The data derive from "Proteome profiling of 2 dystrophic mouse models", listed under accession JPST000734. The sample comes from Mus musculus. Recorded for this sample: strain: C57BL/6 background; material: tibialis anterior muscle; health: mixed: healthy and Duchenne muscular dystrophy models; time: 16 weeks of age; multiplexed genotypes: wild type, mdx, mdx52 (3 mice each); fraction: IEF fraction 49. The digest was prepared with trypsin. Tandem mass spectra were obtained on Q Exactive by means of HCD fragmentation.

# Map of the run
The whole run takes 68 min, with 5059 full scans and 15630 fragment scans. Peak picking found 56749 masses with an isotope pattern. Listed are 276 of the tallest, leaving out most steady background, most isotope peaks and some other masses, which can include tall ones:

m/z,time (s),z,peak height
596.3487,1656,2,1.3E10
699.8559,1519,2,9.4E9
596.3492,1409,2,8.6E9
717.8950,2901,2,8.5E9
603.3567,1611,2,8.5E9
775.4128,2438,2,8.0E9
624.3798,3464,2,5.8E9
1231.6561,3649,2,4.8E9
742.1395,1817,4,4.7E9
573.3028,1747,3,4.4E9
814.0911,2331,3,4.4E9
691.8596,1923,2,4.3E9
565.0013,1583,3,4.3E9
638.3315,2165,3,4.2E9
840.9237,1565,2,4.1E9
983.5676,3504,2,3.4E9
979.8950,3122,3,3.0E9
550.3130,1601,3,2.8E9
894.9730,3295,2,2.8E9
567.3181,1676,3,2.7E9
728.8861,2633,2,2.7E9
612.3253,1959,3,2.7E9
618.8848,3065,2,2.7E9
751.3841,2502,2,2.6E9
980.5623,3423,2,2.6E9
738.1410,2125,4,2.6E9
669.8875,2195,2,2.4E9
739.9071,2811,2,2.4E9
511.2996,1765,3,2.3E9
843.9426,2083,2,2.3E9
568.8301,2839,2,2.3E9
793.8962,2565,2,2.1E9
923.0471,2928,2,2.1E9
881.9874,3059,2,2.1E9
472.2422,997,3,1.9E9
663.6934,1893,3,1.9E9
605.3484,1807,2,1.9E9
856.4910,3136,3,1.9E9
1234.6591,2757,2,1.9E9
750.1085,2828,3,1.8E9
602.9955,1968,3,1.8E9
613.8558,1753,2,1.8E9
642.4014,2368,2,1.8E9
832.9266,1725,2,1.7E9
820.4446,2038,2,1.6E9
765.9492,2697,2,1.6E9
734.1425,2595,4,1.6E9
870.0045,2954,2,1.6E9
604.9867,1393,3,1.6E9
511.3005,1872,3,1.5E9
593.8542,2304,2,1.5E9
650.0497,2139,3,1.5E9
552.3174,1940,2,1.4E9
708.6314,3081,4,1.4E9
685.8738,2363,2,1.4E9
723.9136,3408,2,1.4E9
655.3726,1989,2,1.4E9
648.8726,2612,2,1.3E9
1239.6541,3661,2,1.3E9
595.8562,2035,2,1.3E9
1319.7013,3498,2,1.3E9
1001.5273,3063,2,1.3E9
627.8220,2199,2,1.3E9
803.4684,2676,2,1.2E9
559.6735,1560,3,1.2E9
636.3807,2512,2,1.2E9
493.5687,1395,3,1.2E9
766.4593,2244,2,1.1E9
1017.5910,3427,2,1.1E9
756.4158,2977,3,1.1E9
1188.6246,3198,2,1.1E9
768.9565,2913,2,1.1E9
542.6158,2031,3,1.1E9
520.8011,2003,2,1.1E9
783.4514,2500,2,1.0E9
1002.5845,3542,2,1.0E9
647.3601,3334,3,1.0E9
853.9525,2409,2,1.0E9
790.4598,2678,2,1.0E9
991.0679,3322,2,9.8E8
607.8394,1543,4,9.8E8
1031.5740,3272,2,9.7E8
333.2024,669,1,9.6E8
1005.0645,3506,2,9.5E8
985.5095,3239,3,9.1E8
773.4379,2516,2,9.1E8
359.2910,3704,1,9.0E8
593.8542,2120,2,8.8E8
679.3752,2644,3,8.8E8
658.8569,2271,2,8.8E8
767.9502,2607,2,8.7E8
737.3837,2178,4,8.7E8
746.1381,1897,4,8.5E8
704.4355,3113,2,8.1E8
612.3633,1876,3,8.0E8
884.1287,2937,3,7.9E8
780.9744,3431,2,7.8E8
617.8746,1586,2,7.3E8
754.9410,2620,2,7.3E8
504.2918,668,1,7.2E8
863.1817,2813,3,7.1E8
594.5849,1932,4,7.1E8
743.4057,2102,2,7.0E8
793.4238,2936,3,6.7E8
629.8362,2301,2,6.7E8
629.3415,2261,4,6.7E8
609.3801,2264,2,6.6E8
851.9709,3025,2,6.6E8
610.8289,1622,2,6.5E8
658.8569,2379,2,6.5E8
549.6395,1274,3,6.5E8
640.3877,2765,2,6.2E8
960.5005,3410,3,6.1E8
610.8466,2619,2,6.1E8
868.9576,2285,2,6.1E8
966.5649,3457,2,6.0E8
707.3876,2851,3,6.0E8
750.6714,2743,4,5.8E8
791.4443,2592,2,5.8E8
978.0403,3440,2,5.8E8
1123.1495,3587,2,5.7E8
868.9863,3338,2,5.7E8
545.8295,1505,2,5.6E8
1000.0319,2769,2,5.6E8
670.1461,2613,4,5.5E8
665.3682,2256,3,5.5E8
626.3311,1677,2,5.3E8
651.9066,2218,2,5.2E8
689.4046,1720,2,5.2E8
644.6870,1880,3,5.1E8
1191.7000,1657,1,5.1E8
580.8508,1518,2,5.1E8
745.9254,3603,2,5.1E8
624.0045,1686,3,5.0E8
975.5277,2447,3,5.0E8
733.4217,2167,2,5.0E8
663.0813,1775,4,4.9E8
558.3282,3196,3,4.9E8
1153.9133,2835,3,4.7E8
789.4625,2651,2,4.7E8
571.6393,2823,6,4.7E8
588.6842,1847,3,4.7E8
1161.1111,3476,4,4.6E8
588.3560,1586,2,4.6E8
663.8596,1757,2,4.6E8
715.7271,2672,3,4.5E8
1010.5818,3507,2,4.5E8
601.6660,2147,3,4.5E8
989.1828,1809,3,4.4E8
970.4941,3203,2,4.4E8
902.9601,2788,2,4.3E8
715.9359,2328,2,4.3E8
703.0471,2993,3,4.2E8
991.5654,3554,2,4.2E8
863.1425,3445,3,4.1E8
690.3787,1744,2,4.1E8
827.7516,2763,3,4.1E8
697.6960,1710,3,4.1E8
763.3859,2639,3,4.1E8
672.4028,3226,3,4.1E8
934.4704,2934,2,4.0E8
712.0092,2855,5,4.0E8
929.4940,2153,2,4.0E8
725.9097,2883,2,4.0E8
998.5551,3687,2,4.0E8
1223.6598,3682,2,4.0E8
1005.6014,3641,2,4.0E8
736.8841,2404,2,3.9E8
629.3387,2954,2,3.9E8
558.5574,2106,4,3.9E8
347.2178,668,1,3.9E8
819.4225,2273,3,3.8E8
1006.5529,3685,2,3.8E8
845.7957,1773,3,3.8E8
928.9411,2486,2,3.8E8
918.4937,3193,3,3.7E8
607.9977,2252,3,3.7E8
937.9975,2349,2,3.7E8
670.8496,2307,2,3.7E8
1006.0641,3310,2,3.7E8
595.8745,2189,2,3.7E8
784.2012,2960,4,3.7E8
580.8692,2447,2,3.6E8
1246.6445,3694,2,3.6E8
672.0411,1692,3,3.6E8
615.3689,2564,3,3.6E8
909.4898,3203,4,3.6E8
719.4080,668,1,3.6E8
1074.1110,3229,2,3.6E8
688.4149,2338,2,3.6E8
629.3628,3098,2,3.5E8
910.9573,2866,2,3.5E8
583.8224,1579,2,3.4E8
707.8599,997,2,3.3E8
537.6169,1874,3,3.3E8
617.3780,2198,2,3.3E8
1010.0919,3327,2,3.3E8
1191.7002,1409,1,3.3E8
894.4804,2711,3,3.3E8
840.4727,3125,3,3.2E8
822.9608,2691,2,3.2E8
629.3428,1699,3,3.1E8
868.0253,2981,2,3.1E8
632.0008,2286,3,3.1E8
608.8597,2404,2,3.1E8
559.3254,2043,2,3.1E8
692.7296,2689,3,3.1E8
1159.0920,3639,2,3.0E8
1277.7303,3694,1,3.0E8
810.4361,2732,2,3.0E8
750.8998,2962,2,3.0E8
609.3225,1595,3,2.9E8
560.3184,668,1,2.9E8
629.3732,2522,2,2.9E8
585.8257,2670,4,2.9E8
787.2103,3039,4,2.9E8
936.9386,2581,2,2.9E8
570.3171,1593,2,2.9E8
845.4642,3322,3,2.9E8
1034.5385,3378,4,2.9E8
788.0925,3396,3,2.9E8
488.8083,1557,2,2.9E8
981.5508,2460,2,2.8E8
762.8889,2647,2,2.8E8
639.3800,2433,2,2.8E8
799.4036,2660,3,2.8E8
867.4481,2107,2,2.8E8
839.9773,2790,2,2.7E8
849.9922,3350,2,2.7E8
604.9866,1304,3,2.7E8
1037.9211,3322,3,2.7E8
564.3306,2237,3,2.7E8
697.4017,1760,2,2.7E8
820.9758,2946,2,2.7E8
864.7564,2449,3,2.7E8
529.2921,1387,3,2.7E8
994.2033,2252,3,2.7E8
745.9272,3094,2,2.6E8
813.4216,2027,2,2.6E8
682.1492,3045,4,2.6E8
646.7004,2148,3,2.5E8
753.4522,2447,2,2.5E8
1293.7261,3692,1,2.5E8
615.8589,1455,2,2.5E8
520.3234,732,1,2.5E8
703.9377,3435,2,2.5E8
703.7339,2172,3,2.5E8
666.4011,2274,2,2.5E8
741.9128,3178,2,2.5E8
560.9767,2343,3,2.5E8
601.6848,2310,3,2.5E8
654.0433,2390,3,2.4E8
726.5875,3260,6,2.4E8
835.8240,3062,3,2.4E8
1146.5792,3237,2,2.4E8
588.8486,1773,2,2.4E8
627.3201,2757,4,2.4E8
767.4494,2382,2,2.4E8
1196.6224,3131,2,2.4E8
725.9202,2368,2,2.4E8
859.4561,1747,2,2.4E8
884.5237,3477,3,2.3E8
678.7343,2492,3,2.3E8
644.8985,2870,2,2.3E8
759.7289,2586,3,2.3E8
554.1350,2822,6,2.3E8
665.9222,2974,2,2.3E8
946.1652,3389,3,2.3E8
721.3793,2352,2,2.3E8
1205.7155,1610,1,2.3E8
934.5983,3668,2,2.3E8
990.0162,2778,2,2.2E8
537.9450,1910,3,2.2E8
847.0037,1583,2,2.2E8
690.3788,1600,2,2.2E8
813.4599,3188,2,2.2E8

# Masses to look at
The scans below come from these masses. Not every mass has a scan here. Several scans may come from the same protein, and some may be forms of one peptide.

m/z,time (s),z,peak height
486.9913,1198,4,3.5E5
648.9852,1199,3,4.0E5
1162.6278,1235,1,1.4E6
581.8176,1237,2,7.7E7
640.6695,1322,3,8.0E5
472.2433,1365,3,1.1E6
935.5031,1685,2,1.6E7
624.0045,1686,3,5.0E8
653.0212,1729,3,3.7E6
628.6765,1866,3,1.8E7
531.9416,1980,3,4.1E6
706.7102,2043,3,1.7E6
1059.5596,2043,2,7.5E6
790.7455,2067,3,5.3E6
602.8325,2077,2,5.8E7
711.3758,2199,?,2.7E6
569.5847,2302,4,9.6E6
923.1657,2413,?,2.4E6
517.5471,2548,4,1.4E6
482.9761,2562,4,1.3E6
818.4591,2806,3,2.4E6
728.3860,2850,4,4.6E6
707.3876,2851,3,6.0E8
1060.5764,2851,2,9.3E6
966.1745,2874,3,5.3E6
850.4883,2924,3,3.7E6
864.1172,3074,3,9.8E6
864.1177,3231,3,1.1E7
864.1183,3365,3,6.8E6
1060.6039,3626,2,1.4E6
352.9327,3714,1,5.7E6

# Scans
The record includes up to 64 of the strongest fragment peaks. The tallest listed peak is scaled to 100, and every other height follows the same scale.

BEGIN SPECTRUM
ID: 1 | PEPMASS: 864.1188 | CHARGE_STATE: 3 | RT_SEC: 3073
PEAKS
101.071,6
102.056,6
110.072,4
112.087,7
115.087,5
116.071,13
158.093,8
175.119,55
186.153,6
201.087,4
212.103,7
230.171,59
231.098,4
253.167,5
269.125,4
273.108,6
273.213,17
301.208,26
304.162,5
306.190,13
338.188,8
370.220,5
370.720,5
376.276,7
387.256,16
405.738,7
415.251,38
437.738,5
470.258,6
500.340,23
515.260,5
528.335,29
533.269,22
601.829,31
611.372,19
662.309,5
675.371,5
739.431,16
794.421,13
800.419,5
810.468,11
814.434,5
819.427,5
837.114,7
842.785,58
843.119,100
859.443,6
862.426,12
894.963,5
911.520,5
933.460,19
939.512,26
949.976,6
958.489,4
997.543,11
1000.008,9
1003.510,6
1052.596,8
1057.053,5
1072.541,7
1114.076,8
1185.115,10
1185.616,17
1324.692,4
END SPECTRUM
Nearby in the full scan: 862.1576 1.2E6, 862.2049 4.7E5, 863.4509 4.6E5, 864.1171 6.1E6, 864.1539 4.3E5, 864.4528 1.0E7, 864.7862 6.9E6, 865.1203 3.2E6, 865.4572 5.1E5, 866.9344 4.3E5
Matched peaks:
175.119  y1
304.162  y2
533.269  y4
662.309  y5
862.426  y7
933.460  y8
601.829  y10(2+)
794.421  y13(2+)
958.489  y16(2+)
301.208  b1
415.251  b2
528.335  b3
675.371  b4
1003.510  b7
158.093  y1-NH3
515.260  y4-H2O
1072.541  y9-NH3
1185.616  y10-NH3
949.976  y16-NH3(2+)
611.372  b4-CH4SO
739.431  b5-CH4SO
810.468  b6-CH4SO
939.512  b7-CH4SO
1052.596  b8-CH4SO
1324.692  b10-CH4SO
273.213  a1
387.256  a2
500.340  a3
842.785  prec-CH4SO(3+)
201.087  int. AE
231.098  int. TE
273.108  int. E[Methyl]E
101.071  imm(Q)
102.056  imm(E)
112.087  imm(R-NH3)
230.171  cleaved tag
843.119  prec-CH4SO(3+)+i
Peptide candidates:
- [TMT6plex]-ANLM[Oxidation]QAEIE[Methyl]ELRASLEQTER, probability 45%
- [TMT6plex]-ANLM[Oxidation]QAEIEE[Methyl]LRASLEQTER, probability 45%
Localization is not certain.

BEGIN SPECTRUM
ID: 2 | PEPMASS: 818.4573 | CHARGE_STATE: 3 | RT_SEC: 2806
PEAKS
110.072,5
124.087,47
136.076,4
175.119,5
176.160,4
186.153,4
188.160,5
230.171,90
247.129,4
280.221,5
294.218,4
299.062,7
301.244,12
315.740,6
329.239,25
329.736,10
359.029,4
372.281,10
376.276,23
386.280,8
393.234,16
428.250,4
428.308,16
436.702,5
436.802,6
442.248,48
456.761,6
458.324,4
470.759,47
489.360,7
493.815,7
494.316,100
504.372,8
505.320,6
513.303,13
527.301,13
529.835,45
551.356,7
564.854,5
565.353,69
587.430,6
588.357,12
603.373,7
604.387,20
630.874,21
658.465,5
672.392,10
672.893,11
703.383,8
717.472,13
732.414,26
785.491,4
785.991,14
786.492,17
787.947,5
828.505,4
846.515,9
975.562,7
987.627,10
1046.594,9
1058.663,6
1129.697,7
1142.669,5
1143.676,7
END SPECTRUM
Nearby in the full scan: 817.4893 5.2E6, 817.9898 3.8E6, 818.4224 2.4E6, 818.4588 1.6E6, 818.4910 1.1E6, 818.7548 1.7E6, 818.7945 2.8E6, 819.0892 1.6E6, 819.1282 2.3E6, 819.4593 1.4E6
Matched peaks:
376.276  y1
604.387  y2
717.472  y3
846.515  y4
975.562  y5
1046.594  y6
587.430  b1
294.218  b1(2+)
658.465  b2
329.736  b2(2+)
386.280  b3(2+)
436.802  b4(2+)
987.627  b5
494.316  b5(2+)
1058.663  b6
529.835  b6(2+)
1129.697  b7
565.353  b7(2+)
630.874  b8(2+)
828.505  y4-H2O
230.171  cleaved tag
Peptide candidates:
- [TMT6plex]-K[TMT6plex]AITDAAMM[Oxidation]AEELK[Succinyl]K[TMT6plex], probability 90%

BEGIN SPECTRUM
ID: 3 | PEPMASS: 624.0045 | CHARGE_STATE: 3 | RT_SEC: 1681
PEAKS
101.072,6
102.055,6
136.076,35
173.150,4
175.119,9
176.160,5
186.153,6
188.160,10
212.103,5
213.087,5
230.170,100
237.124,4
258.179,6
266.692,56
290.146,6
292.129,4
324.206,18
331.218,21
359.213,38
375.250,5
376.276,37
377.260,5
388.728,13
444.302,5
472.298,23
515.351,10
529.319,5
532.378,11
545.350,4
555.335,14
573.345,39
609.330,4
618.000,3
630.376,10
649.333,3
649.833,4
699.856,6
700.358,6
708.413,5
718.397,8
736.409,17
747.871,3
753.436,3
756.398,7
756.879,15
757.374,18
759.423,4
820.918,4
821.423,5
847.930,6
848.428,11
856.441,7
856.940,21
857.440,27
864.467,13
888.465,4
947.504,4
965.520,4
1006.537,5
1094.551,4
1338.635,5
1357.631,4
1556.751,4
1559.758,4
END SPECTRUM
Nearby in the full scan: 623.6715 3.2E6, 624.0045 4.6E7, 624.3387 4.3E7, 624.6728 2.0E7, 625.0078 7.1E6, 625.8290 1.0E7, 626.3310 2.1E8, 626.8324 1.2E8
Matched peaks:
376.276  y1
532.378  y2
266.692  y2(2+)
324.206  y3(2+)
388.728  y4(2+)
1006.537  y6
649.333  y8(2+)
699.856  y9(2+)
756.398  y10(2+)
359.213  b1
472.298  b2
573.345  b3
736.409  b4
864.467  b5
965.520  b6
1094.551  b7
1338.635  b9
747.871  b10(2+)
515.351  y2-NH3
258.179  y2-NH3(2+)
630.376  y3-NH3
759.423  y4-NH3
888.465  y5-NH3
555.335  b3-H2O
718.397  b4-H2O
947.504  b6-H2O
331.218  a1
444.302  a2
545.350  a3
708.413  a4
618.000  prec-H2O(3+)
292.129  int. YQ
101.072  imm(Q)
102.055  imm(E)
136.076  imm(Y)
230.170  cleaved tag
649.833  y8(2+)+i
700.358  y9(2+)+i
Peptide candidates:
- [TMT6plex]-ELTYQTEEDRK[TMT6plex], probability 99%

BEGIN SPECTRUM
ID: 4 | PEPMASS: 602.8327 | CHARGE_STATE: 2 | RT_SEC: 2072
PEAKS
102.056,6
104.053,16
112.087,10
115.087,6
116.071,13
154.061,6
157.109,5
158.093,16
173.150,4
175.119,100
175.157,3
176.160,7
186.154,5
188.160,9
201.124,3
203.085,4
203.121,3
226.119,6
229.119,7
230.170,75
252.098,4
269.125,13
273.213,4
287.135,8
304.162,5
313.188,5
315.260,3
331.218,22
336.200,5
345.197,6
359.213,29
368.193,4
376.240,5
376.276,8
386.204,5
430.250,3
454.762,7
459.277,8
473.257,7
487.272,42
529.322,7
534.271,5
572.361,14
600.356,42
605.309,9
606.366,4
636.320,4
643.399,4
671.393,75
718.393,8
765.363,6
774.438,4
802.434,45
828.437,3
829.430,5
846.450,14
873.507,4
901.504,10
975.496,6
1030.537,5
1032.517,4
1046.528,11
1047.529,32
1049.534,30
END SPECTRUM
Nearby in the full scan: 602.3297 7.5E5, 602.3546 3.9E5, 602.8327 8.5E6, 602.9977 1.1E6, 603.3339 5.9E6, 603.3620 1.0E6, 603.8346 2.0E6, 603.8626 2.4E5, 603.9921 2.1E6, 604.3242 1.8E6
Matched peaks:
175.119  y1
304.162  y2
534.271  y4
605.309  y5
718.393  y6
846.450  y7
359.213  b1
487.272  b2
600.356  b3
671.393  b4
802.434  b5
901.504  b6
1030.537  b7
157.109  y1-H2O
158.093  y1-NH3
287.135  y2-NH3
386.204  y3-NH3
828.437  y7-H2O
829.430  y7-NH3
331.218  a1
459.277  a2
572.361  a3
643.399  a4
774.438  a5
873.507  a6
201.124  int. VE-CO
203.085  int. AM
229.119  int. VE
313.188  int. QLA
102.056  imm(E)
104.053  imm(M)
112.087  imm(R-NH3)
230.170  cleaved tag
Peptide candidates:
- [TMT6plex]-EQLAMVER, probability 99%

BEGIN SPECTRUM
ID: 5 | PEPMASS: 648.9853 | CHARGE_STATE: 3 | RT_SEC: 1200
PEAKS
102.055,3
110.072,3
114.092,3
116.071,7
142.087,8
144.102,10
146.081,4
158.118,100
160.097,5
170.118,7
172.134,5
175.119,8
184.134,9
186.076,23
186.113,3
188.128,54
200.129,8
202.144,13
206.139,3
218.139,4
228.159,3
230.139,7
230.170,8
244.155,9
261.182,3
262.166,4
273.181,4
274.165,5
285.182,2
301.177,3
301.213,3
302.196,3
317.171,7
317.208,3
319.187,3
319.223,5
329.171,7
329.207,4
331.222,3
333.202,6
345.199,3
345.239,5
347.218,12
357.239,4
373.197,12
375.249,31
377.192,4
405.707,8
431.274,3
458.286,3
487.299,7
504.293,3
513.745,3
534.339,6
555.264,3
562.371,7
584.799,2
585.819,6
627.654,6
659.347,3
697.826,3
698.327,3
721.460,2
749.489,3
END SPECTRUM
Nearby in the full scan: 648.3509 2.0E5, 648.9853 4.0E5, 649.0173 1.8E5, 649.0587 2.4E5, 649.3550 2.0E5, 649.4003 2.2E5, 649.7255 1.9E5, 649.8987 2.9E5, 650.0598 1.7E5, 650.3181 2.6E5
Matched peaks:
175.119  y1
487.299  y4
244.155  y4(2+)
659.347  y6
345.199  b1
405.707  b5(2+)
513.745  b7(2+)
317.208  a1
627.654  prec-CH4SO(3+)
102.055  imm(E)
110.072  imm(H)
230.170  cleaved tag
Peptide candidates:
- [TMT6plex]-DRGHDSEM[Oxidation]IGDLQAR, probability 90%

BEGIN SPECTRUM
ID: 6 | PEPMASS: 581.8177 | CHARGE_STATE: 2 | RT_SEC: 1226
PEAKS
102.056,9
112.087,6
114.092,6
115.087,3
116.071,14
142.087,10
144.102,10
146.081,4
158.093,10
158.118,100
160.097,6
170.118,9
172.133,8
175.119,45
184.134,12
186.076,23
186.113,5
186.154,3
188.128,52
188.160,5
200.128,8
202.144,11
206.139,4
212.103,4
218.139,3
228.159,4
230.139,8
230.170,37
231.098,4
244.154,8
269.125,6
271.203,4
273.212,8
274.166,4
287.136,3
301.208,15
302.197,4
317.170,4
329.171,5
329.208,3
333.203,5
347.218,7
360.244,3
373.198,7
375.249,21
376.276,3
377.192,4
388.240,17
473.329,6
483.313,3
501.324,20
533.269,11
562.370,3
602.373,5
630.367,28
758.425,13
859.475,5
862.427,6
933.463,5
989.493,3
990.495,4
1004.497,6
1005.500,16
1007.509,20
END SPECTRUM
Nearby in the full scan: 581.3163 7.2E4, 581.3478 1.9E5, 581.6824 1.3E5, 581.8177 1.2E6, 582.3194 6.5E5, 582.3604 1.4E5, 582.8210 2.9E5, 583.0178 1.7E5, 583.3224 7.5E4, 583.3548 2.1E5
Matched peaks:
175.119  y1
533.269  y4
862.427  y7
301.208  b1
388.240  b2
501.324  b3
630.367  b4
758.425  b5
859.475  b6
158.093  y1-NH3
287.136  y2-NH3
483.313  b3-H2O
273.212  a1
360.244  a2
473.329  a3
602.373  a4
102.056  imm(E)
112.087  imm(R-NH3)
230.170  cleaved tag
Peptide candidates:
- [TMT6plex]-ASLEQTER, probability 99%

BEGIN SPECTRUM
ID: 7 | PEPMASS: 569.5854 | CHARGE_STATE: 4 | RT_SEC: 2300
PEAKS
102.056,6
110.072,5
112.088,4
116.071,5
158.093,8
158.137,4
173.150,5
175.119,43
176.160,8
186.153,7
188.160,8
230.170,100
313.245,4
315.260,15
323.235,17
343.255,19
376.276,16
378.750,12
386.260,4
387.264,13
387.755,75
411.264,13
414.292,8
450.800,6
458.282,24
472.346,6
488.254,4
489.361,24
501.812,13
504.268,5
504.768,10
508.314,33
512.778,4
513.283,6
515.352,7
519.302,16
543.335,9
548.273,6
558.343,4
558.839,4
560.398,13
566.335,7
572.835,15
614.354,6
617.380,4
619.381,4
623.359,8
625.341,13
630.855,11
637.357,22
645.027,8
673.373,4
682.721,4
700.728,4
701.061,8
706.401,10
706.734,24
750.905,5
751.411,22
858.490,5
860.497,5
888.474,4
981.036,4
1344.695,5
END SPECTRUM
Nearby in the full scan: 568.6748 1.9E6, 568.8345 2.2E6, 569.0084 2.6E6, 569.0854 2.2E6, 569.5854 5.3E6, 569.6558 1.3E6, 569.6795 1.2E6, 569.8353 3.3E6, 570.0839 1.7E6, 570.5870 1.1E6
Matched peaks:
175.119  y1
323.235  y3(2+)
387.755  y4(2+)
501.812  y6(2+)
566.335  y7(2+)
630.855  y8(2+)
645.027  y12(3+)
343.255  b1
414.292  b2
543.335  b3
450.800  b4(2+)
508.314  b5(2+)
572.835  b6(2+)
637.357  b7(2+)
751.411  b9(2+)
158.093  y1-NH3
515.352  y2-NH3
858.490  y10-NH3(2+)
315.260  a1
558.343  int. AEK[TMT6plex]
673.373  int. AEK[TMT6plex]D
102.056  imm(E)
112.088  imm(R-NH3)
230.170  cleaved tag
Peptide candidates:
- [TMT6plex]-IAEK[TMT6plex]DEEIDQ[Deamidated]LK[TMT6plex]R, probability 98%

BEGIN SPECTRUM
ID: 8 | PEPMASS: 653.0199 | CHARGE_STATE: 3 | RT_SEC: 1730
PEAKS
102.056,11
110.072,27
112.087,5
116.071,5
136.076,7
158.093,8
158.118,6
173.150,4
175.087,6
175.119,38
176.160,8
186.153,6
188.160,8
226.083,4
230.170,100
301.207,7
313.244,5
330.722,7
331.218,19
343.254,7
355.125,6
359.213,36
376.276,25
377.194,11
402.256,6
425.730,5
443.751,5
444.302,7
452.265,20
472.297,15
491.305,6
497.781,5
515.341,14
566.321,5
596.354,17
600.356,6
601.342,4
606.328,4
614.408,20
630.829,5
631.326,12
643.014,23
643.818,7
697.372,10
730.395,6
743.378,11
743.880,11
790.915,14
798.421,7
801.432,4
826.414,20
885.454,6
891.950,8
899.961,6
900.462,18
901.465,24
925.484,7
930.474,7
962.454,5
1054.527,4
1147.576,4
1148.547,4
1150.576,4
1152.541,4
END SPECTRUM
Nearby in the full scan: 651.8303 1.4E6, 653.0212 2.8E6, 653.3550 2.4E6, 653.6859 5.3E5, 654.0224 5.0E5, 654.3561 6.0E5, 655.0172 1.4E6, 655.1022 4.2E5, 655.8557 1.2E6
Matched peaks:
175.119  y1
330.722  y3(2+)
452.265  y5(2+)
566.321  y7(2+)
743.378  y10(2+)
359.213  b1
472.297  b2
601.342  b3
826.414  b5
925.484  b6
1054.527  b7
158.093  y1-NH3
443.751  y5-NH3(2+)
790.915  y11-H2O(2+)
697.372  b4-H2O
331.218  a1
444.302  a2
798.421  a5
355.125  int. ENE[Dehydrated]
102.056  imm(E)
112.087  imm(R-NH3)
230.170  cleaved tag
743.880  y10(2+)+i
Peptide candidates:
- [TMT6plex]-ELENE[Dehydrated]VENEQK[TMT6plex]R, probability 65%
- [TMT6plex]-ELE[Dehydrated]NEVENEQK[TMT6plex]R, probability 20%
- other, probability 15%
Localization is not certain.

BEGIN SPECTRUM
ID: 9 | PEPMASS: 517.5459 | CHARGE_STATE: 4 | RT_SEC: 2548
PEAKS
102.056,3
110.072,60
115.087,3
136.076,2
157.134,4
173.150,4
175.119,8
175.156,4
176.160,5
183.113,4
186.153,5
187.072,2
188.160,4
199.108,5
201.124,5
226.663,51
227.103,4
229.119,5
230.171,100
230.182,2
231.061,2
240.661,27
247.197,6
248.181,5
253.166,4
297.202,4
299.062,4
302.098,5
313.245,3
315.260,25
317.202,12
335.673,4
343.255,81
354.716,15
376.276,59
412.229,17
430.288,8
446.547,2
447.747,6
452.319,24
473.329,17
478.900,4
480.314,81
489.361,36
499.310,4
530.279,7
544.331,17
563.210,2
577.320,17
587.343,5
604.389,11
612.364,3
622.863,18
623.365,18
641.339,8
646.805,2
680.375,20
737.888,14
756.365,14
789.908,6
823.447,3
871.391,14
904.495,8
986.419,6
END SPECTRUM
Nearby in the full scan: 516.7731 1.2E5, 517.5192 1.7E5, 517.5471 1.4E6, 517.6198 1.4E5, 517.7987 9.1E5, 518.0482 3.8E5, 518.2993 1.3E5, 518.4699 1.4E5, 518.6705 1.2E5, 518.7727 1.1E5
Matched peaks:
376.276  y1
489.361  y2
604.389  y3
904.495  y6
587.343  y8(2+)
622.863  y9(2+)
680.375  y10(2+)
737.888  y11(2+)
343.255  b1
480.314  b2
240.661  b2(2+)
297.202  b3(2+)
354.716  b4(2+)
823.447  b5
412.229  b5(2+)
447.747  b6(2+)
789.908  b12(2+)
315.260  a1
452.319  a2
187.072  int. DA
201.124  int. LD-CO
229.119  int. LD
231.061  int. DD
302.098  int. DDA
110.072  imm(H)
230.171  cleaved tag
623.365  y9(2+)+i
Peptide candidates:
- [TMT6plex]-LHLDDALRGQDDLK[TMT6plex], probability 99%

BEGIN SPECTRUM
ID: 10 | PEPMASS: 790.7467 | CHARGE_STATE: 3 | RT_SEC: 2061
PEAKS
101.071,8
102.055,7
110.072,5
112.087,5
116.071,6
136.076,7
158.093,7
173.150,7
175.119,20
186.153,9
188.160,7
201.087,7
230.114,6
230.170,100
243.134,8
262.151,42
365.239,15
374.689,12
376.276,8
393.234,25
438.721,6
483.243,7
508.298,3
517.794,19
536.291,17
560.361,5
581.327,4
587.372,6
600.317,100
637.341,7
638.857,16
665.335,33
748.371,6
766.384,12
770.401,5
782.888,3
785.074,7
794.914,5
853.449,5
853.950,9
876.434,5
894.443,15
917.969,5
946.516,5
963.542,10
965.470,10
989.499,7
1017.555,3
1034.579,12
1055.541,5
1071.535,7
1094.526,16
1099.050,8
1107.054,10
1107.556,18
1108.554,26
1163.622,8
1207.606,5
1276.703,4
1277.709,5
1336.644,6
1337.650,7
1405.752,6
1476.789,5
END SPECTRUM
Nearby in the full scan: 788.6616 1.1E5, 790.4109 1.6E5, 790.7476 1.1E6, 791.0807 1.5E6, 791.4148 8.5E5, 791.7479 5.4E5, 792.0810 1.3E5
Matched peaks:
175.119  y1
262.151  y2
963.542  y6
1034.579  y7
517.794  y7(2+)
1163.622  y8
1276.703  y9
638.857  y9(2+)
1405.752  y10
1476.789  y11
853.449  y13(2+)
917.969  y14(2+)
989.499  y15(2+)
393.234  b1
536.291  b2
665.335  b3
766.384  b4
894.443  b5
965.470  b6
1094.526  b7
1207.606  b8
1336.644  b9
158.093  y1-NH3
946.516  y6-NH3
1017.555  y7-NH3
748.371  b4-H2O
876.434  b5-H2O
365.239  a1
508.298  a2
637.341  a3
785.074  prec-NH3(3+)
201.087  int. AE
230.114  int. TQ
243.134  int. EL
101.071  imm(Q)
102.055  imm(E)
112.087  imm(R-NH3)
136.076  imm(Y)
230.170  cleaved tag
853.950  y13(2+)+i
1277.709  y9+i
1337.650  b9+i
Peptide candidates:
- [TMT6plex]-YE[Methyl]ETQAELEASQK[TMT6plex]ESR, probability 90%

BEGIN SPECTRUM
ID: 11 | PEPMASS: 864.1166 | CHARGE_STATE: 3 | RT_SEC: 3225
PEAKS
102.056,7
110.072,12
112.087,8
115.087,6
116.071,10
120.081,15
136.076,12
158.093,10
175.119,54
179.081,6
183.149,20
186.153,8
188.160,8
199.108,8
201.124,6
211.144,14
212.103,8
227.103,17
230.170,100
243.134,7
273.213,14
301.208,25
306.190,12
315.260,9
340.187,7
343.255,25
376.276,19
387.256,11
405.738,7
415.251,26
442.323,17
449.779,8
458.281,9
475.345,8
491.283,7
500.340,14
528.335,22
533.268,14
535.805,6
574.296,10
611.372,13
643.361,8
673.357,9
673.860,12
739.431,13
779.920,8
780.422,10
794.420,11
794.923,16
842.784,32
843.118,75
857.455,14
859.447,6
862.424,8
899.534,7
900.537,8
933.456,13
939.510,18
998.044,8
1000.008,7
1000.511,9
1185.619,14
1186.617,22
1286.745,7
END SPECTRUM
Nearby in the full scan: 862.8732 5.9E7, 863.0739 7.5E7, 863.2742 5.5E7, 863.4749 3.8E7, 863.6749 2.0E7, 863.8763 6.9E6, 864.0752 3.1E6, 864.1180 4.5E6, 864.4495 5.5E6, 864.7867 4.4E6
Matched peaks:
175.119  y1
533.268  y4
862.424  y7
933.456  y8
673.357  y11(2+)
794.420  y13(2+)
301.208  b1
415.251  b2
528.335  b3
158.093  y1-NH3
1185.619  y10-NH3
611.372  b4-CH4SO
739.431  b5-CH4SO
939.510  b7-CH4SO
273.213  a1
387.256  a2
500.340  a3
842.784  prec-CH4SO(3+)
102.056  imm(E)
112.087  imm(R-NH3)
230.170  cleaved tag
673.860  y11(2+)+i
794.923  y13(2+)+i
843.118  prec-CH4SO(3+)+i
Peptide candidates:
- [TMT6plex]-ANLM[Oxidation]QAEIEE[Methyl]LRASLEQTER, probability 35%
- other, probability 65%

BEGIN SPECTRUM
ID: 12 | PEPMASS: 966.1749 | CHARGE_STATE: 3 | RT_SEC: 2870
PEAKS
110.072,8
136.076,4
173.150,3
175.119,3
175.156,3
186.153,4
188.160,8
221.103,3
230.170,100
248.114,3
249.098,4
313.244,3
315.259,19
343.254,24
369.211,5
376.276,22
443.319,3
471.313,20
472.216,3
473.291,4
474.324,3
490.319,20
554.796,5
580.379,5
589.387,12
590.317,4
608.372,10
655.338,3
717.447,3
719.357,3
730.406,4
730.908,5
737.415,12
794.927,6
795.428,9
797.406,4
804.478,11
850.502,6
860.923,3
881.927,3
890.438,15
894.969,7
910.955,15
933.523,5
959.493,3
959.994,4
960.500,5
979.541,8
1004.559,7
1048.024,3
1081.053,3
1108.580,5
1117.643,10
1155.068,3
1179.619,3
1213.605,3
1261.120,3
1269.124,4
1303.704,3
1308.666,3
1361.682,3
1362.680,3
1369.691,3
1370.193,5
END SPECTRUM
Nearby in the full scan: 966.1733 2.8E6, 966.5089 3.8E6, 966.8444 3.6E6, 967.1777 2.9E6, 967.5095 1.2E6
Matched peaks:
376.276  y1
490.319  y2
589.387  y3
717.447  y4
804.478  y5
933.523  y6
1004.559  y7
1117.643  y8
1303.704  y10
730.406  y11(2+)
794.927  y12(2+)
894.969  y14(2+)
959.493  y15(2+)
1213.605  y19(2+)
343.254  b1
471.313  b2
608.372  b3
737.415  b4
369.211  b4(2+)
850.502  b5
979.541  b6
1108.580  b7
554.796  b7(2+)
1179.619  b8
590.317  b8(2+)
1308.666  b9
719.357  b10(2+)
797.406  b11(2+)
890.438  b13(2+)
1261.120  b20(2+)
473.291  y2-NH3
1269.124  y20-NH3(2+)
881.927  b13-NH3(2+)
315.259  a1
443.319  a2
580.379  a3
960.500  prec-NH3(3+)
472.216  int. ERAD
110.072  imm(H)
230.170  cleaved tag
730.908  y11(2+)+i
795.428  y12(2+)+i
959.994  y15(2+)+i
Peptide candidates:
- [TMT6plex]-IQHELEEAEERADIAESQVNK[TMT6plex], probability 50%
- [TMT6plex]-LQHELEEAEERADIAESQVNK[TMT6plex], probability 50%
The I/L forms fit the peaks equally well.

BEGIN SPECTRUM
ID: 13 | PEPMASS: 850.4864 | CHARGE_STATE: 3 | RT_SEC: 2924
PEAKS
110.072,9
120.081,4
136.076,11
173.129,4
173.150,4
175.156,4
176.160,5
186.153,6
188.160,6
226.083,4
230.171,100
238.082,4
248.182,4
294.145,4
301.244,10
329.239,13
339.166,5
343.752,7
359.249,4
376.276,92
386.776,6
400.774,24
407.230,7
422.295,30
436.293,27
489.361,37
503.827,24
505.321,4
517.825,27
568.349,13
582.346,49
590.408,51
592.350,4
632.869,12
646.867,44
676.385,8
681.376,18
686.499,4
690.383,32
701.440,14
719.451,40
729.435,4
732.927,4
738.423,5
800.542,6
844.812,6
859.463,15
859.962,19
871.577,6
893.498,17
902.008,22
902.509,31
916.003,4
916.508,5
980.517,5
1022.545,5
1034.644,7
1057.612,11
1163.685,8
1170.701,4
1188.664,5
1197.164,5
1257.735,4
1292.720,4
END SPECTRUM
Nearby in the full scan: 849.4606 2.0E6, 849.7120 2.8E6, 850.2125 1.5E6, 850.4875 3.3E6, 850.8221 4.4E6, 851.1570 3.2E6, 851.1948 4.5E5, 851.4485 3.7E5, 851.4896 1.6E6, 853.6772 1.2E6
Matched peaks:
376.276  y1
489.361  y2
590.408  y3
719.451  y4
1057.612  y7
1170.701  y8
1257.735  y9
329.239  b1
686.499  b2
343.752  b2(2+)
800.542  b3
400.774  b3(2+)
871.577  b4
436.293  b4(2+)
1034.644  b5
517.825  b5(2+)
1163.685  b6
582.346  b6(2+)
1292.720  b7
646.867  b7(2+)
690.383  b8(2+)
859.463  b11(2+)
916.003  b12(2+)
980.517  b13(2+)
359.249  y1-NH3
701.440  y4-H2O
681.376  b8-H2O(2+)
1022.545  b14-NH3(2+)
301.244  a1
844.812  prec-NH3(3+)
226.083  int. D[Dehydrated]Q
339.166  int. LD[Dehydrated]Q
136.076  imm(Y)
230.171  cleaved tag
859.962  b11(2+)+i
916.508  b12(2+)+i
Peptide candidates:
- [TMT6plex]-VK[TMT6plex]NAYEESLD[Dehydrated]QLETLK[TMT6plex], probability 85%
- other, probability 15%

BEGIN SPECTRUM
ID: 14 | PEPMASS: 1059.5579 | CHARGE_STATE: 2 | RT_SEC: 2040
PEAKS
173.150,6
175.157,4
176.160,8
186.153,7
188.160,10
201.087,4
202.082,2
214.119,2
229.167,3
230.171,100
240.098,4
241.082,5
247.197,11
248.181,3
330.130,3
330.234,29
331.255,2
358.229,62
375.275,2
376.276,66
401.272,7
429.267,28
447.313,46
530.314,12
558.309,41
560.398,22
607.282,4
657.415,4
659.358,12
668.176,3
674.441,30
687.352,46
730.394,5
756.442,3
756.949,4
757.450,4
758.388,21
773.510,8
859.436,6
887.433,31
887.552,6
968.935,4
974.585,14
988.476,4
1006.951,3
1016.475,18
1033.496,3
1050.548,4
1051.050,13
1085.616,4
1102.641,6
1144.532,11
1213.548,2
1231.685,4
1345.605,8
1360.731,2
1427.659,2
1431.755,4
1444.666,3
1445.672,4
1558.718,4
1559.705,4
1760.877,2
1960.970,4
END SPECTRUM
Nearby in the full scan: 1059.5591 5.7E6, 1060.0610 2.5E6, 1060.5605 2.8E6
Matched peaks:
376.276  y1
447.313  y2
560.398  y3
674.441  y4
773.510  y5
887.552  y6
974.585  y7
1102.641  y8
1231.685  y9
1360.731  y10
1431.755  y11
1760.877  y14
358.229  b1
429.267  b2
558.309  b3
687.352  b4
758.388  b5
887.433  b6
1016.475  b7
1144.532  b8
1345.605  b10
1444.666  b11
1558.718  b12
657.415  y4-NH3
1085.616  y8-NH3
1213.548  b9-H2O
1427.659  b11-NH3
330.234  a1
401.272  a2
530.314  a3
659.358  a4
730.394  a5
859.436  a6
988.476  a7
1050.548  prec-H2O(2+)
1051.050  prec-NH3(2+)
201.087  int. AE
202.082  int. SN
214.119  int. NV
330.130  int. AEE
230.171  cleaved tag
1445.672  b11+i
Peptide candidates:
- [TMT6plex]-QAEEAEEQSNVNLAK[TMT6plex], probability 99%

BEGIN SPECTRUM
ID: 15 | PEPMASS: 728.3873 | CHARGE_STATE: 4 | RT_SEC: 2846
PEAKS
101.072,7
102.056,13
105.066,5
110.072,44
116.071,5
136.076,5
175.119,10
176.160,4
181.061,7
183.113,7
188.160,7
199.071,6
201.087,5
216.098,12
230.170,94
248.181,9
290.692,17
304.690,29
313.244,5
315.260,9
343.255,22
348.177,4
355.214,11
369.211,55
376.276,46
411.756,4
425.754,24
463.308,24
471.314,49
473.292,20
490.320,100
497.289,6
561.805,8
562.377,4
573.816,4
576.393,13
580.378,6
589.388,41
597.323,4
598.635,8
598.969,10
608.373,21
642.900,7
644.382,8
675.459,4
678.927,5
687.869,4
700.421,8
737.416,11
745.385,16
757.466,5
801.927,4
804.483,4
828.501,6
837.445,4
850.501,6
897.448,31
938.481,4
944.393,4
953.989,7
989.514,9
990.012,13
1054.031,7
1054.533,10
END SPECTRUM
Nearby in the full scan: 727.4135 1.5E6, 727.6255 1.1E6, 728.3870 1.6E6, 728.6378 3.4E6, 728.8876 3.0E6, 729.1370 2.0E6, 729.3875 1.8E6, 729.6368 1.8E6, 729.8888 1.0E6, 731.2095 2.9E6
Matched peaks:
376.276  y1
490.320  y2
589.388  y3
804.483  y5
343.255  b1
471.314  b2
608.373  b3
304.690  b3(2+)
737.416  b4
369.211  b4(2+)
850.501  b5
425.754  b5(2+)
561.805  b7(2+)
597.323  b8(2+)
897.448  b13(2+)
598.635  b13(3+)
953.989  b14(2+)
989.514  b15(2+)
1054.031  b16(2+)
473.292  y2-NH3
700.421  y4-NH3
315.260  a1
580.378  a3
201.087  int. EA
216.098  int. SQ
101.072  imm(Q)
102.056  imm(E)
110.072  imm(H)
230.170  cleaved tag
598.969  b13(3+)+i
990.012  b15(2+)+i
1054.533  b16(2+)+i
Peptide candidates:
- [TMT6plex]-IQHELE[Methyl]EAEERADIAESQVNK[TMT6plex], probability 35%
- [TMT6plex]-LQHELE[Methyl]EAEERADIAESQVNK[TMT6plex], probability 35%
- [TMT6plex]-IQHELEE[Methyl]AEERADIAESQVNK[TMT6plex], probability 15%
- other, probability 15%

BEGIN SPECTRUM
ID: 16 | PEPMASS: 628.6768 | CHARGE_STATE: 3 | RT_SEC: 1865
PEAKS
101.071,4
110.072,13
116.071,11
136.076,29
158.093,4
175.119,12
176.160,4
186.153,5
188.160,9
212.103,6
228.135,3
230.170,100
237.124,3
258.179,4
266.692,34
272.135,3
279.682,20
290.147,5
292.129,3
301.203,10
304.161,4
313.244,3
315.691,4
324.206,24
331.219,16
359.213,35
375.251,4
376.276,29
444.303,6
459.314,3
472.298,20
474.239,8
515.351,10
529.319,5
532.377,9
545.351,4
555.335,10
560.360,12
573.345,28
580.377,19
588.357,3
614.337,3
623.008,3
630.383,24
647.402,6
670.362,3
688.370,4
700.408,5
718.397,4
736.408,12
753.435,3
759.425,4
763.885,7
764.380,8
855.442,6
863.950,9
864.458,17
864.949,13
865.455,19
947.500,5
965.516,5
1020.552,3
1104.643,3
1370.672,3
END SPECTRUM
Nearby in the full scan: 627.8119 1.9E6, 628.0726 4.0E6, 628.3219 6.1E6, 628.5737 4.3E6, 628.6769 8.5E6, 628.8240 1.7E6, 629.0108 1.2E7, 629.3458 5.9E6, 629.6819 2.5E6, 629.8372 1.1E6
Compared with scan 3, this peptide measures about 14.02 Da heavier. Shared peaks include scan 3's b2, b3, b4, b6, y1, y2, y2(2+) and y3(2+). Shifted by that mass: scan 3's y6 to 1020.552.
Matched peaks:
376.276  y1
532.377  y2
266.692  y2(2+)
647.402  y3
324.206  y3(2+)
1020.552  y6
359.213  b1
472.298  b2
573.345  b3
736.408  b4
965.516  b6
515.351  y2-NH3
258.179  y2-NH3(2+)
630.383  y3-NH3
315.691  y3-NH3(2+)
759.425  y4-NH3
555.335  b3-H2O
718.397  b4-H2O
947.500  b6-H2O
331.219  a1
444.303  a2
545.351  a3
272.135  int. DR
292.129  int. YQ
101.071  imm(Q)
136.076  imm(Y)
230.170  cleaved tag
Peptide candidates:
- [TMT6plex]-ELTYQTE[Methyl]EDRK[TMT6plex], probability 65%
- [TMT6plex]-ELTYQTEE[Methyl]DRK[TMT6plex], probability 20%
Localization is not certain.

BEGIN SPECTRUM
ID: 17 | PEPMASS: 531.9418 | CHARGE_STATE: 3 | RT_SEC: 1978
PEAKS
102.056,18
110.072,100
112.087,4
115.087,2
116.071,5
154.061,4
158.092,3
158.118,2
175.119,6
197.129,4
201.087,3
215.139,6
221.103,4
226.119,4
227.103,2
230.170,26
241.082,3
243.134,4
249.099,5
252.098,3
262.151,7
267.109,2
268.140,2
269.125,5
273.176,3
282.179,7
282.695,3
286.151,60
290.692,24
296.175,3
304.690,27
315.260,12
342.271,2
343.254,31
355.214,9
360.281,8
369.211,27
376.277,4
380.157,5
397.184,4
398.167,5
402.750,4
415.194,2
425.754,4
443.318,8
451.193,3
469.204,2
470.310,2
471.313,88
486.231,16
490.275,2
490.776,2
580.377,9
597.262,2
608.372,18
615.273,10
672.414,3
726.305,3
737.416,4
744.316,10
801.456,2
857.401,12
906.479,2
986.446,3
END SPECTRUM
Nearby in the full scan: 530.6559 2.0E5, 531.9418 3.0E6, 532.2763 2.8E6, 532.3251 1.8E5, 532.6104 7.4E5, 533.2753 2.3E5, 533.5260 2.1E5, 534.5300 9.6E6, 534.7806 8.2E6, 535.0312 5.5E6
Matched peaks:
175.119  y1
286.151  y2
415.194  y3
486.231  y4
615.273  y5
744.316  y6
857.401  y7
986.446  y8
343.254  b1
471.313  b2
608.372  b3
304.690  b3(2+)
737.416  b4
369.211  b4(2+)
425.754  b5(2+)
490.275  b6(2+)
158.092  y1-NH3
268.140  y2-H2O
269.125  y2-NH3
397.184  y3-H2O
398.167  y3-NH3
469.204  y4-NH3
597.262  y5-H2O
726.305  y6-H2O
296.175  b3-NH3(2+)
315.260  a1
443.318  a2
580.377  a3
201.087  int. EA
215.139  int. EL-CO
241.082  int. EE[Dehydrated]
243.134  int. EL
249.099  int. HE-H2O
267.109  int. HE
102.056  imm(E)
110.072  imm(H)
112.087  imm(R-NH3)
230.170  cleaved tag
490.776  b6(2+)+i
Peptide candidates:
- [TMT6plex]-IQHELEEAEE[Dehydrated]R, probability 45%
- [TMT6plex]-LQHELEEAEE[Dehydrated]R, probability 45%
The I/L forms fit the peaks equally well.

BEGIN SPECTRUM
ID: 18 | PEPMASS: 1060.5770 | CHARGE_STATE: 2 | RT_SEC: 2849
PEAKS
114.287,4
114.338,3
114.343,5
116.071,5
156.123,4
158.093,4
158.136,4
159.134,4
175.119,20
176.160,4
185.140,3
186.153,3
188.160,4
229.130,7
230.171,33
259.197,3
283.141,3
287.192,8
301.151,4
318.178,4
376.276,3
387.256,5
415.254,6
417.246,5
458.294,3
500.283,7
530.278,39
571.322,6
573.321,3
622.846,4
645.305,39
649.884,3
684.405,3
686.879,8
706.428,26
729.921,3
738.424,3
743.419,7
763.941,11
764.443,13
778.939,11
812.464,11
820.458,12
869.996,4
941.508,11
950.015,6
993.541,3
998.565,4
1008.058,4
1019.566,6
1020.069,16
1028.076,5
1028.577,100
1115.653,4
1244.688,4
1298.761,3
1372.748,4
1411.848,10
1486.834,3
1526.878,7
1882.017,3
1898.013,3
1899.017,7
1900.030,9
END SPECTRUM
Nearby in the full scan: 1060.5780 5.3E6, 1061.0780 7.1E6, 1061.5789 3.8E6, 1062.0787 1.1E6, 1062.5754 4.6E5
Matched peaks:
175.119  y1
318.178  y2
417.246  y3
738.424  y10(2+)
287.192  b1
415.254  b2
530.278  b3
645.305  b4
1115.653  b6
1244.688  b7
622.846  b7(2+)
1372.748  b8
686.879  b8(2+)
743.419  b9(2+)
778.939  b10(2+)
158.093  y1-NH3
301.151  y2-NH3
500.283  y4-CH4SO
571.322  y5-CH4SO
684.405  y6-CH4SO
812.464  y7-CH4SO
941.508  y8-CH4SO
1298.761  y9-CH4SO
1411.848  y10-CH4SO
706.428  y10-CH4SO(2+)
729.921  y10-NH3(2+)
1526.878  y11-CH4SO
259.197  a1
387.256  a2
1028.577  prec-CH4SO(2+)
230.171  cleaved tag
Peptide candidates:
- [TMT6plex]-GQDDLK[TMT6plex]EQLAM[Oxidation]VE[Methyl]R, probability 90%

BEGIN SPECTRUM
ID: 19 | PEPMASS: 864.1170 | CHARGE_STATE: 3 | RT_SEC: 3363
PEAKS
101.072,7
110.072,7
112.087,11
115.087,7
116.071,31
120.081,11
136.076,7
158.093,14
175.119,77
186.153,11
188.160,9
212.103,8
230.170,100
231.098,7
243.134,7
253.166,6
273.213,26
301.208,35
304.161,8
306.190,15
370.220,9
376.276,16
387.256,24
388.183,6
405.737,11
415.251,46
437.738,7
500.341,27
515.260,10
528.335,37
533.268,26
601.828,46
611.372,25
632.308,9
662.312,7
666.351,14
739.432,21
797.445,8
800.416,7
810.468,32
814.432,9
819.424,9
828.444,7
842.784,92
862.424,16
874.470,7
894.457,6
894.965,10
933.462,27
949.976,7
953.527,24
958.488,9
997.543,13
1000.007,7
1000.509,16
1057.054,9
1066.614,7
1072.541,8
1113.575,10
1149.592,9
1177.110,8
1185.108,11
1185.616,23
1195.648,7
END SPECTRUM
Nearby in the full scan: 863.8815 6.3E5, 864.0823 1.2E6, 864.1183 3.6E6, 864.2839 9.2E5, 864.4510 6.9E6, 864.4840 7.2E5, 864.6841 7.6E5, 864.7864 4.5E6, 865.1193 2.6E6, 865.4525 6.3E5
Matched peaks:
175.119  y1
304.161  y2
533.268  y4
662.312  y5
862.424  y7
933.462  y8
601.828  y10(2+)
666.351  y11(2+)
894.457  y15(2+)
958.488  y16(2+)
301.208  b1
415.251  b2
528.335  b3
874.470  b6
158.093  y1-NH3
388.183  y3-NH3
515.260  y4-H2O
1072.541  y9-NH3
1185.616  y10-NH3
949.976  y16-NH3(2+)
611.372  b4-CH4SO
739.432  b5-CH4SO
810.468  b6-CH4SO
953.527  b7-CH4SO
1066.614  b8-CH4SO
1113.575  b8-NH3
1195.648  b9-CH4SO
273.213  a1
387.256  a2
500.341  a3
842.784  prec-CH4SO(3+)
231.098  int. TE
243.134  int. IE
101.072  imm(Q)
112.087  imm(R-NH3)
230.170  cleaved tag
894.965  y15(2+)+i
Peptide candidates:
- [TMT6plex]-ANLM[Oxidation]QAE[Methyl]IEELRASLEQTER, probability 50%
- [TMT6plex]-ANLM[Oxidation]QAEIE[Methyl]ELRASLEQTER, probability 35%
- other, probability 15%
Localization is not certain.

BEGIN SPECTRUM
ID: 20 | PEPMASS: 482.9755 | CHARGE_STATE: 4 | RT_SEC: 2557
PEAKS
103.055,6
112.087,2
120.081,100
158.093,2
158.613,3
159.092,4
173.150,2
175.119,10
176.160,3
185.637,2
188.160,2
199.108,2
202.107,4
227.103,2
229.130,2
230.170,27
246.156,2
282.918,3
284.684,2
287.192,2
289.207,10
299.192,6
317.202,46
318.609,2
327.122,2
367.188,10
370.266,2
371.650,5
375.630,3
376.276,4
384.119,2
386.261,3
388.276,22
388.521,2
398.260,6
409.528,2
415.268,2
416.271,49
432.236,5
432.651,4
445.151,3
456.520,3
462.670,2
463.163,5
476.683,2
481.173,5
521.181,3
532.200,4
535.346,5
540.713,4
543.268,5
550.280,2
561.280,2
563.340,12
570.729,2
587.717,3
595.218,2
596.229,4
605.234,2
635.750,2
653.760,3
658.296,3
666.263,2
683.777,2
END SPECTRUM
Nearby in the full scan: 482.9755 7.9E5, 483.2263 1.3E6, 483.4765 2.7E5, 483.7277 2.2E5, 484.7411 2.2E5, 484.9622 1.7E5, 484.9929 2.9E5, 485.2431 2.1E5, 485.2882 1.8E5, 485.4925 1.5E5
Matched peaks:
175.119  y1
246.156  y2
432.236  y3
570.729  y9(2+)
683.777  y11(2+)
317.202  b1
416.271  b2
563.340  b3
158.093  y1-NH3
229.130  y2-NH3
462.670  y7-NH3(2+)
398.260  b2-H2O
289.207  a1
388.276  a2
535.346  a3
199.108  int. PE-CO
227.103  int. PE
112.087  imm(R-NH3)
120.081  imm(F)
159.092  imm(W)
230.170  cleaved tag
Peptide candidates:
- [TMT6plex]-SVFPEQANNNEWAR and a calcium ion in place of two protons (+37.947 Da), position not fixed by the fragments, probability 90%

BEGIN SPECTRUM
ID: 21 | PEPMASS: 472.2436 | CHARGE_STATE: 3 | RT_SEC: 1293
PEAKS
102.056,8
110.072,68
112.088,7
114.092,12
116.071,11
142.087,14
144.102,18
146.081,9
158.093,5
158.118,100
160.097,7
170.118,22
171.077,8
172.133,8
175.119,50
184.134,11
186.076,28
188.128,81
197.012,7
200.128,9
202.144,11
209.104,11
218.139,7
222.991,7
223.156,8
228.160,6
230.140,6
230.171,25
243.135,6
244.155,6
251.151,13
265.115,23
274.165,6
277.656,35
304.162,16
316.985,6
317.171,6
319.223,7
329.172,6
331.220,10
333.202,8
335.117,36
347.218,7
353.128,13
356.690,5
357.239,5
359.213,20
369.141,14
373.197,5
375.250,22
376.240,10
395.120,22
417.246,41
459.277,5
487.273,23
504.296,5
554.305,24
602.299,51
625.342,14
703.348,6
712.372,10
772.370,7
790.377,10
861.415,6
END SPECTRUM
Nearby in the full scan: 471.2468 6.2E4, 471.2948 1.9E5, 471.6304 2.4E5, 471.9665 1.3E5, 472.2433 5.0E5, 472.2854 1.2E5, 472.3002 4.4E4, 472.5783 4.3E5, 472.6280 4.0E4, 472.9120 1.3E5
Matched peaks:
175.119  y1
304.162  y2
417.246  y3
554.305  y4
277.656  y4(2+)
625.342  y5
712.372  y6
356.690  y6(2+)
359.213  b1
487.273  b2
602.299  b3
703.348  b4
790.377  b5
861.415  b6
158.093  y1-NH3
772.370  b5-H2O
331.220  a1
459.277  a2
102.056  imm(E)
110.072  imm(H)
112.088  imm(R-NH3)
230.171  cleaved tag
Peptide candidates:
- [TMT6plex]-EQDTSAHLER, probability 99%

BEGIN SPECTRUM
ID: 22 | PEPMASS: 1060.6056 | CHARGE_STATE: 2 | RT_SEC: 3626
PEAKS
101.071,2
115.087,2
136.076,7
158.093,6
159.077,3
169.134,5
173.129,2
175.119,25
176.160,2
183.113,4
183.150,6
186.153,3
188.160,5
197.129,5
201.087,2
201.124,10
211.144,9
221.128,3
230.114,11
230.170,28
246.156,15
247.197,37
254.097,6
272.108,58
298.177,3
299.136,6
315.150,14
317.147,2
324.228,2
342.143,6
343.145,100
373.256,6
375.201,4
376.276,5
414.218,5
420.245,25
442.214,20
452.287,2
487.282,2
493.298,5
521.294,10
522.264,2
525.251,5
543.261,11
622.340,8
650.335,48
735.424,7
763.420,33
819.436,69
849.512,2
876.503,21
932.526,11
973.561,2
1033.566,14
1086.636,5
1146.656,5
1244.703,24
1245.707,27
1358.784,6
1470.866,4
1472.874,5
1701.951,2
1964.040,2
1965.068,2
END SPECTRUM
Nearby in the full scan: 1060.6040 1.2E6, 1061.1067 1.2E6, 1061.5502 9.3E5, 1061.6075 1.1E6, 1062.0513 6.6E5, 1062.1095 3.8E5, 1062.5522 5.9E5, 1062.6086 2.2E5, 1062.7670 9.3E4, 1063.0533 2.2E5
Matched peaks:
175.119  y1
373.256  y3
1244.703  y10
1470.866  y12
420.245  b1
521.294  b2
650.335  b3
763.420  b4
876.503  b5
973.561  b6
1086.636  b7
158.093  y1-NH3
493.298  a2
622.340  a3
735.424  a4
324.228  int. LLP
452.287  int. PLIQ
101.071  imm(Q)
136.076  imm(Y)
230.170  cleaved tag
1245.707  y10+i
Peptide candidates:
- [TMT6plex]-W[Trp->Kynurenin]TELLPLIQQYEVVR, probability 90%

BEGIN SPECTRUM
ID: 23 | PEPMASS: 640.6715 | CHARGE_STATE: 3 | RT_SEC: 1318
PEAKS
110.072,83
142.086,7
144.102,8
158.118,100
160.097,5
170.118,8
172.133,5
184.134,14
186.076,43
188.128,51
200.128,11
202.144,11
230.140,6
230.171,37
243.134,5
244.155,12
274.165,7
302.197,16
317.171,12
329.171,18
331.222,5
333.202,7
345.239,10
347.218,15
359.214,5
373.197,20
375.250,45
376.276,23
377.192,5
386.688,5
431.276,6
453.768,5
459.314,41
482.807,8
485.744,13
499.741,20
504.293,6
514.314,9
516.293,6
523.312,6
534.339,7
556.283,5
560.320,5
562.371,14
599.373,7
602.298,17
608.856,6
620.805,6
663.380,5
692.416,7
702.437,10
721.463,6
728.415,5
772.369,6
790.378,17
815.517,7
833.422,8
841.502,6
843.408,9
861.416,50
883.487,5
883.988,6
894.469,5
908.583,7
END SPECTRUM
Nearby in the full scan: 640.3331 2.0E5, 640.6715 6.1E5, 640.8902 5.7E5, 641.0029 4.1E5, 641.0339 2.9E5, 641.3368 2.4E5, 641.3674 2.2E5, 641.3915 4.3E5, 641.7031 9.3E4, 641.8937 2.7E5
Matched peaks:
376.276  y1
523.312  y2
359.214  b1
602.298  b3
790.378  b5
861.416  b6
499.741  b7(2+)
556.283  b8(2+)
620.805  b9(2+)
772.369  b11(2+)
459.314  y2-CH4SO
843.408  b6-H2O
331.222  a1
833.422  a6
110.072  imm(H)
230.171  cleaved tag
Peptide candidates:
- [TMT6plex]-EQDTSAHLERM[Oxidation]K[TMT6plex] as its M+1 isotope, probability 90%

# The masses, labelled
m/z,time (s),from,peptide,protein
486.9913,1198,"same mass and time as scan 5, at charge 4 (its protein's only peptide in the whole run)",[TMT6plex]-DRGHDSEM[Oxidation]IGDLQAR,Rock1 (rests on one peptide)
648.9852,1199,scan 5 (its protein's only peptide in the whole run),[TMT6plex]-DRGHDSEM[Oxidation]IGDLQAR,Rock1 (rests on one peptide)
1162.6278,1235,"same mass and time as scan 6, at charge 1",[TMT6plex]-ASLEQTER,Myh4
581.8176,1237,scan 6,[TMT6plex]-ASLEQTER,Myh4
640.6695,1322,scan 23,[TMT6plex]-EQDTSAHLERM[Oxidation]K[TMT6plex] as its M+1 isotope,Myh4 (or a close relative)
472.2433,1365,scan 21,[TMT6plex]-EQDTSAHLER,Myh4 (or a close relative)
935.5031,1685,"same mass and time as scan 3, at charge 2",[TMT6plex]-ELTYQTEEDRK[TMT6plex],Myh4 (or a close relative)
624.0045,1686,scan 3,[TMT6plex]-ELTYQTEEDRK[TMT6plex],Myh4 (or a close relative)
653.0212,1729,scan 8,[TMT6plex]-ELENE[Dehydrated]VENEQK[TMT6plex]R (site uncertain),Myh4
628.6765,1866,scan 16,[TMT6plex]-ELTYQTE[Methyl]EDRK[TMT6plex] (site uncertain),Myh4 (or a close relative)
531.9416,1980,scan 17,[TMT6plex]-IQHELEEAEE[Dehydrated]R (I or L uncertain),Myh4 (or a close relative)
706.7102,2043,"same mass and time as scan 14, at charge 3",[TMT6plex]-QAEEAEEQSNVNLAK[TMT6plex],Myh4 (or a close relative)
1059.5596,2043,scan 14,[TMT6plex]-QAEEAEEQSNVNLAK[TMT6plex],Myh4 (or a close relative)
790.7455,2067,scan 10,[TMT6plex]-YE[Methyl]ETQAELEASQK[TMT6plex]ESR,Myh4
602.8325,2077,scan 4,[TMT6plex]-EQLAMVER,Myh4 (or a close relative)
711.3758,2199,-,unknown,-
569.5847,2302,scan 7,[TMT6plex]-IAEK[TMT6plex]DEEIDQ[Deamidated]LK[TMT6plex]R,Myh4 (or a close relative)
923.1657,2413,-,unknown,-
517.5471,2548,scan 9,[TMT6plex]-LHLDDALRGQDDLK[TMT6plex],Myh4
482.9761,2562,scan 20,[TMT6plex]-SVFPEQANNNEWAR + a calcium ion in place of two protons (+37.947 Da) (site open),Psmd3
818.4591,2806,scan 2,[TMT6plex]-K[TMT6plex]AITDAAMM[Oxidation]AEELK[Succinyl]K[TMT6plex],Myh4 (or a close relative)
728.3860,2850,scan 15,[TMT6plex]-IQHELE[Methyl]EAEERADIAESQVNK[TMT6plex] (site uncertain),Myh4 (or a close relative)
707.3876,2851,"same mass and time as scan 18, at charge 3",[TMT6plex]-GQDDLK[TMT6plex]EQLAM[Oxidation]VE[Methyl]R,Myh4
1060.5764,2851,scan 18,[TMT6plex]-GQDDLK[TMT6plex]EQLAM[Oxidation]VE[Methyl]R,Myh4
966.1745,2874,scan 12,[TMT6plex]-IQHELEEAEERADIAESQVNK[TMT6plex] (I or L uncertain),Myh4 (or a close relative)
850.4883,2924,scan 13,[TMT6plex]-VK[TMT6plex]NAYEESLD[Dehydrated]QLETLK[TMT6plex],Myh4
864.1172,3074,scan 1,[TMT6plex]-ANLM[Oxidation]QAEIE[Methyl]ELRASLEQTER (site uncertain),Myh4
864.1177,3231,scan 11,[TMT6plex]-ANLM[Oxidation]QAEIEE[Methyl]LRASLEQTER (only a guess),"Myh4, if the peptide is right"
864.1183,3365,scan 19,[TMT6plex]-ANLM[Oxidation]QAE[Methyl]IEELRASLEQTER (site uncertain),Myh4
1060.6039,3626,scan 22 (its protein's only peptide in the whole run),[TMT6plex]-W[Trp->Kynurenin]TELLPLIQQYEVVR,Rnh1 (rests on one peptide)
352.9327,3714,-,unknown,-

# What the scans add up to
- Scans 1, 2, 3, 4, 6, 7, 8, 9, 10, 12, 13, 14, 15, 16, 17, 18, 19, 21 and 23: 16 peptides of Myosin-4 (Myh4, Q5SX39). These scans cover residues 1464-1479, 1488-1503, 1580-1592, 1659-1680, 1682-1701, 1761-1787, 1825-1836, 1853-1863, 1885-1899 and 1903-1923 of its 1939 residues. 9 of the peptides could also come from a close relative. Scan 11 may belong here too.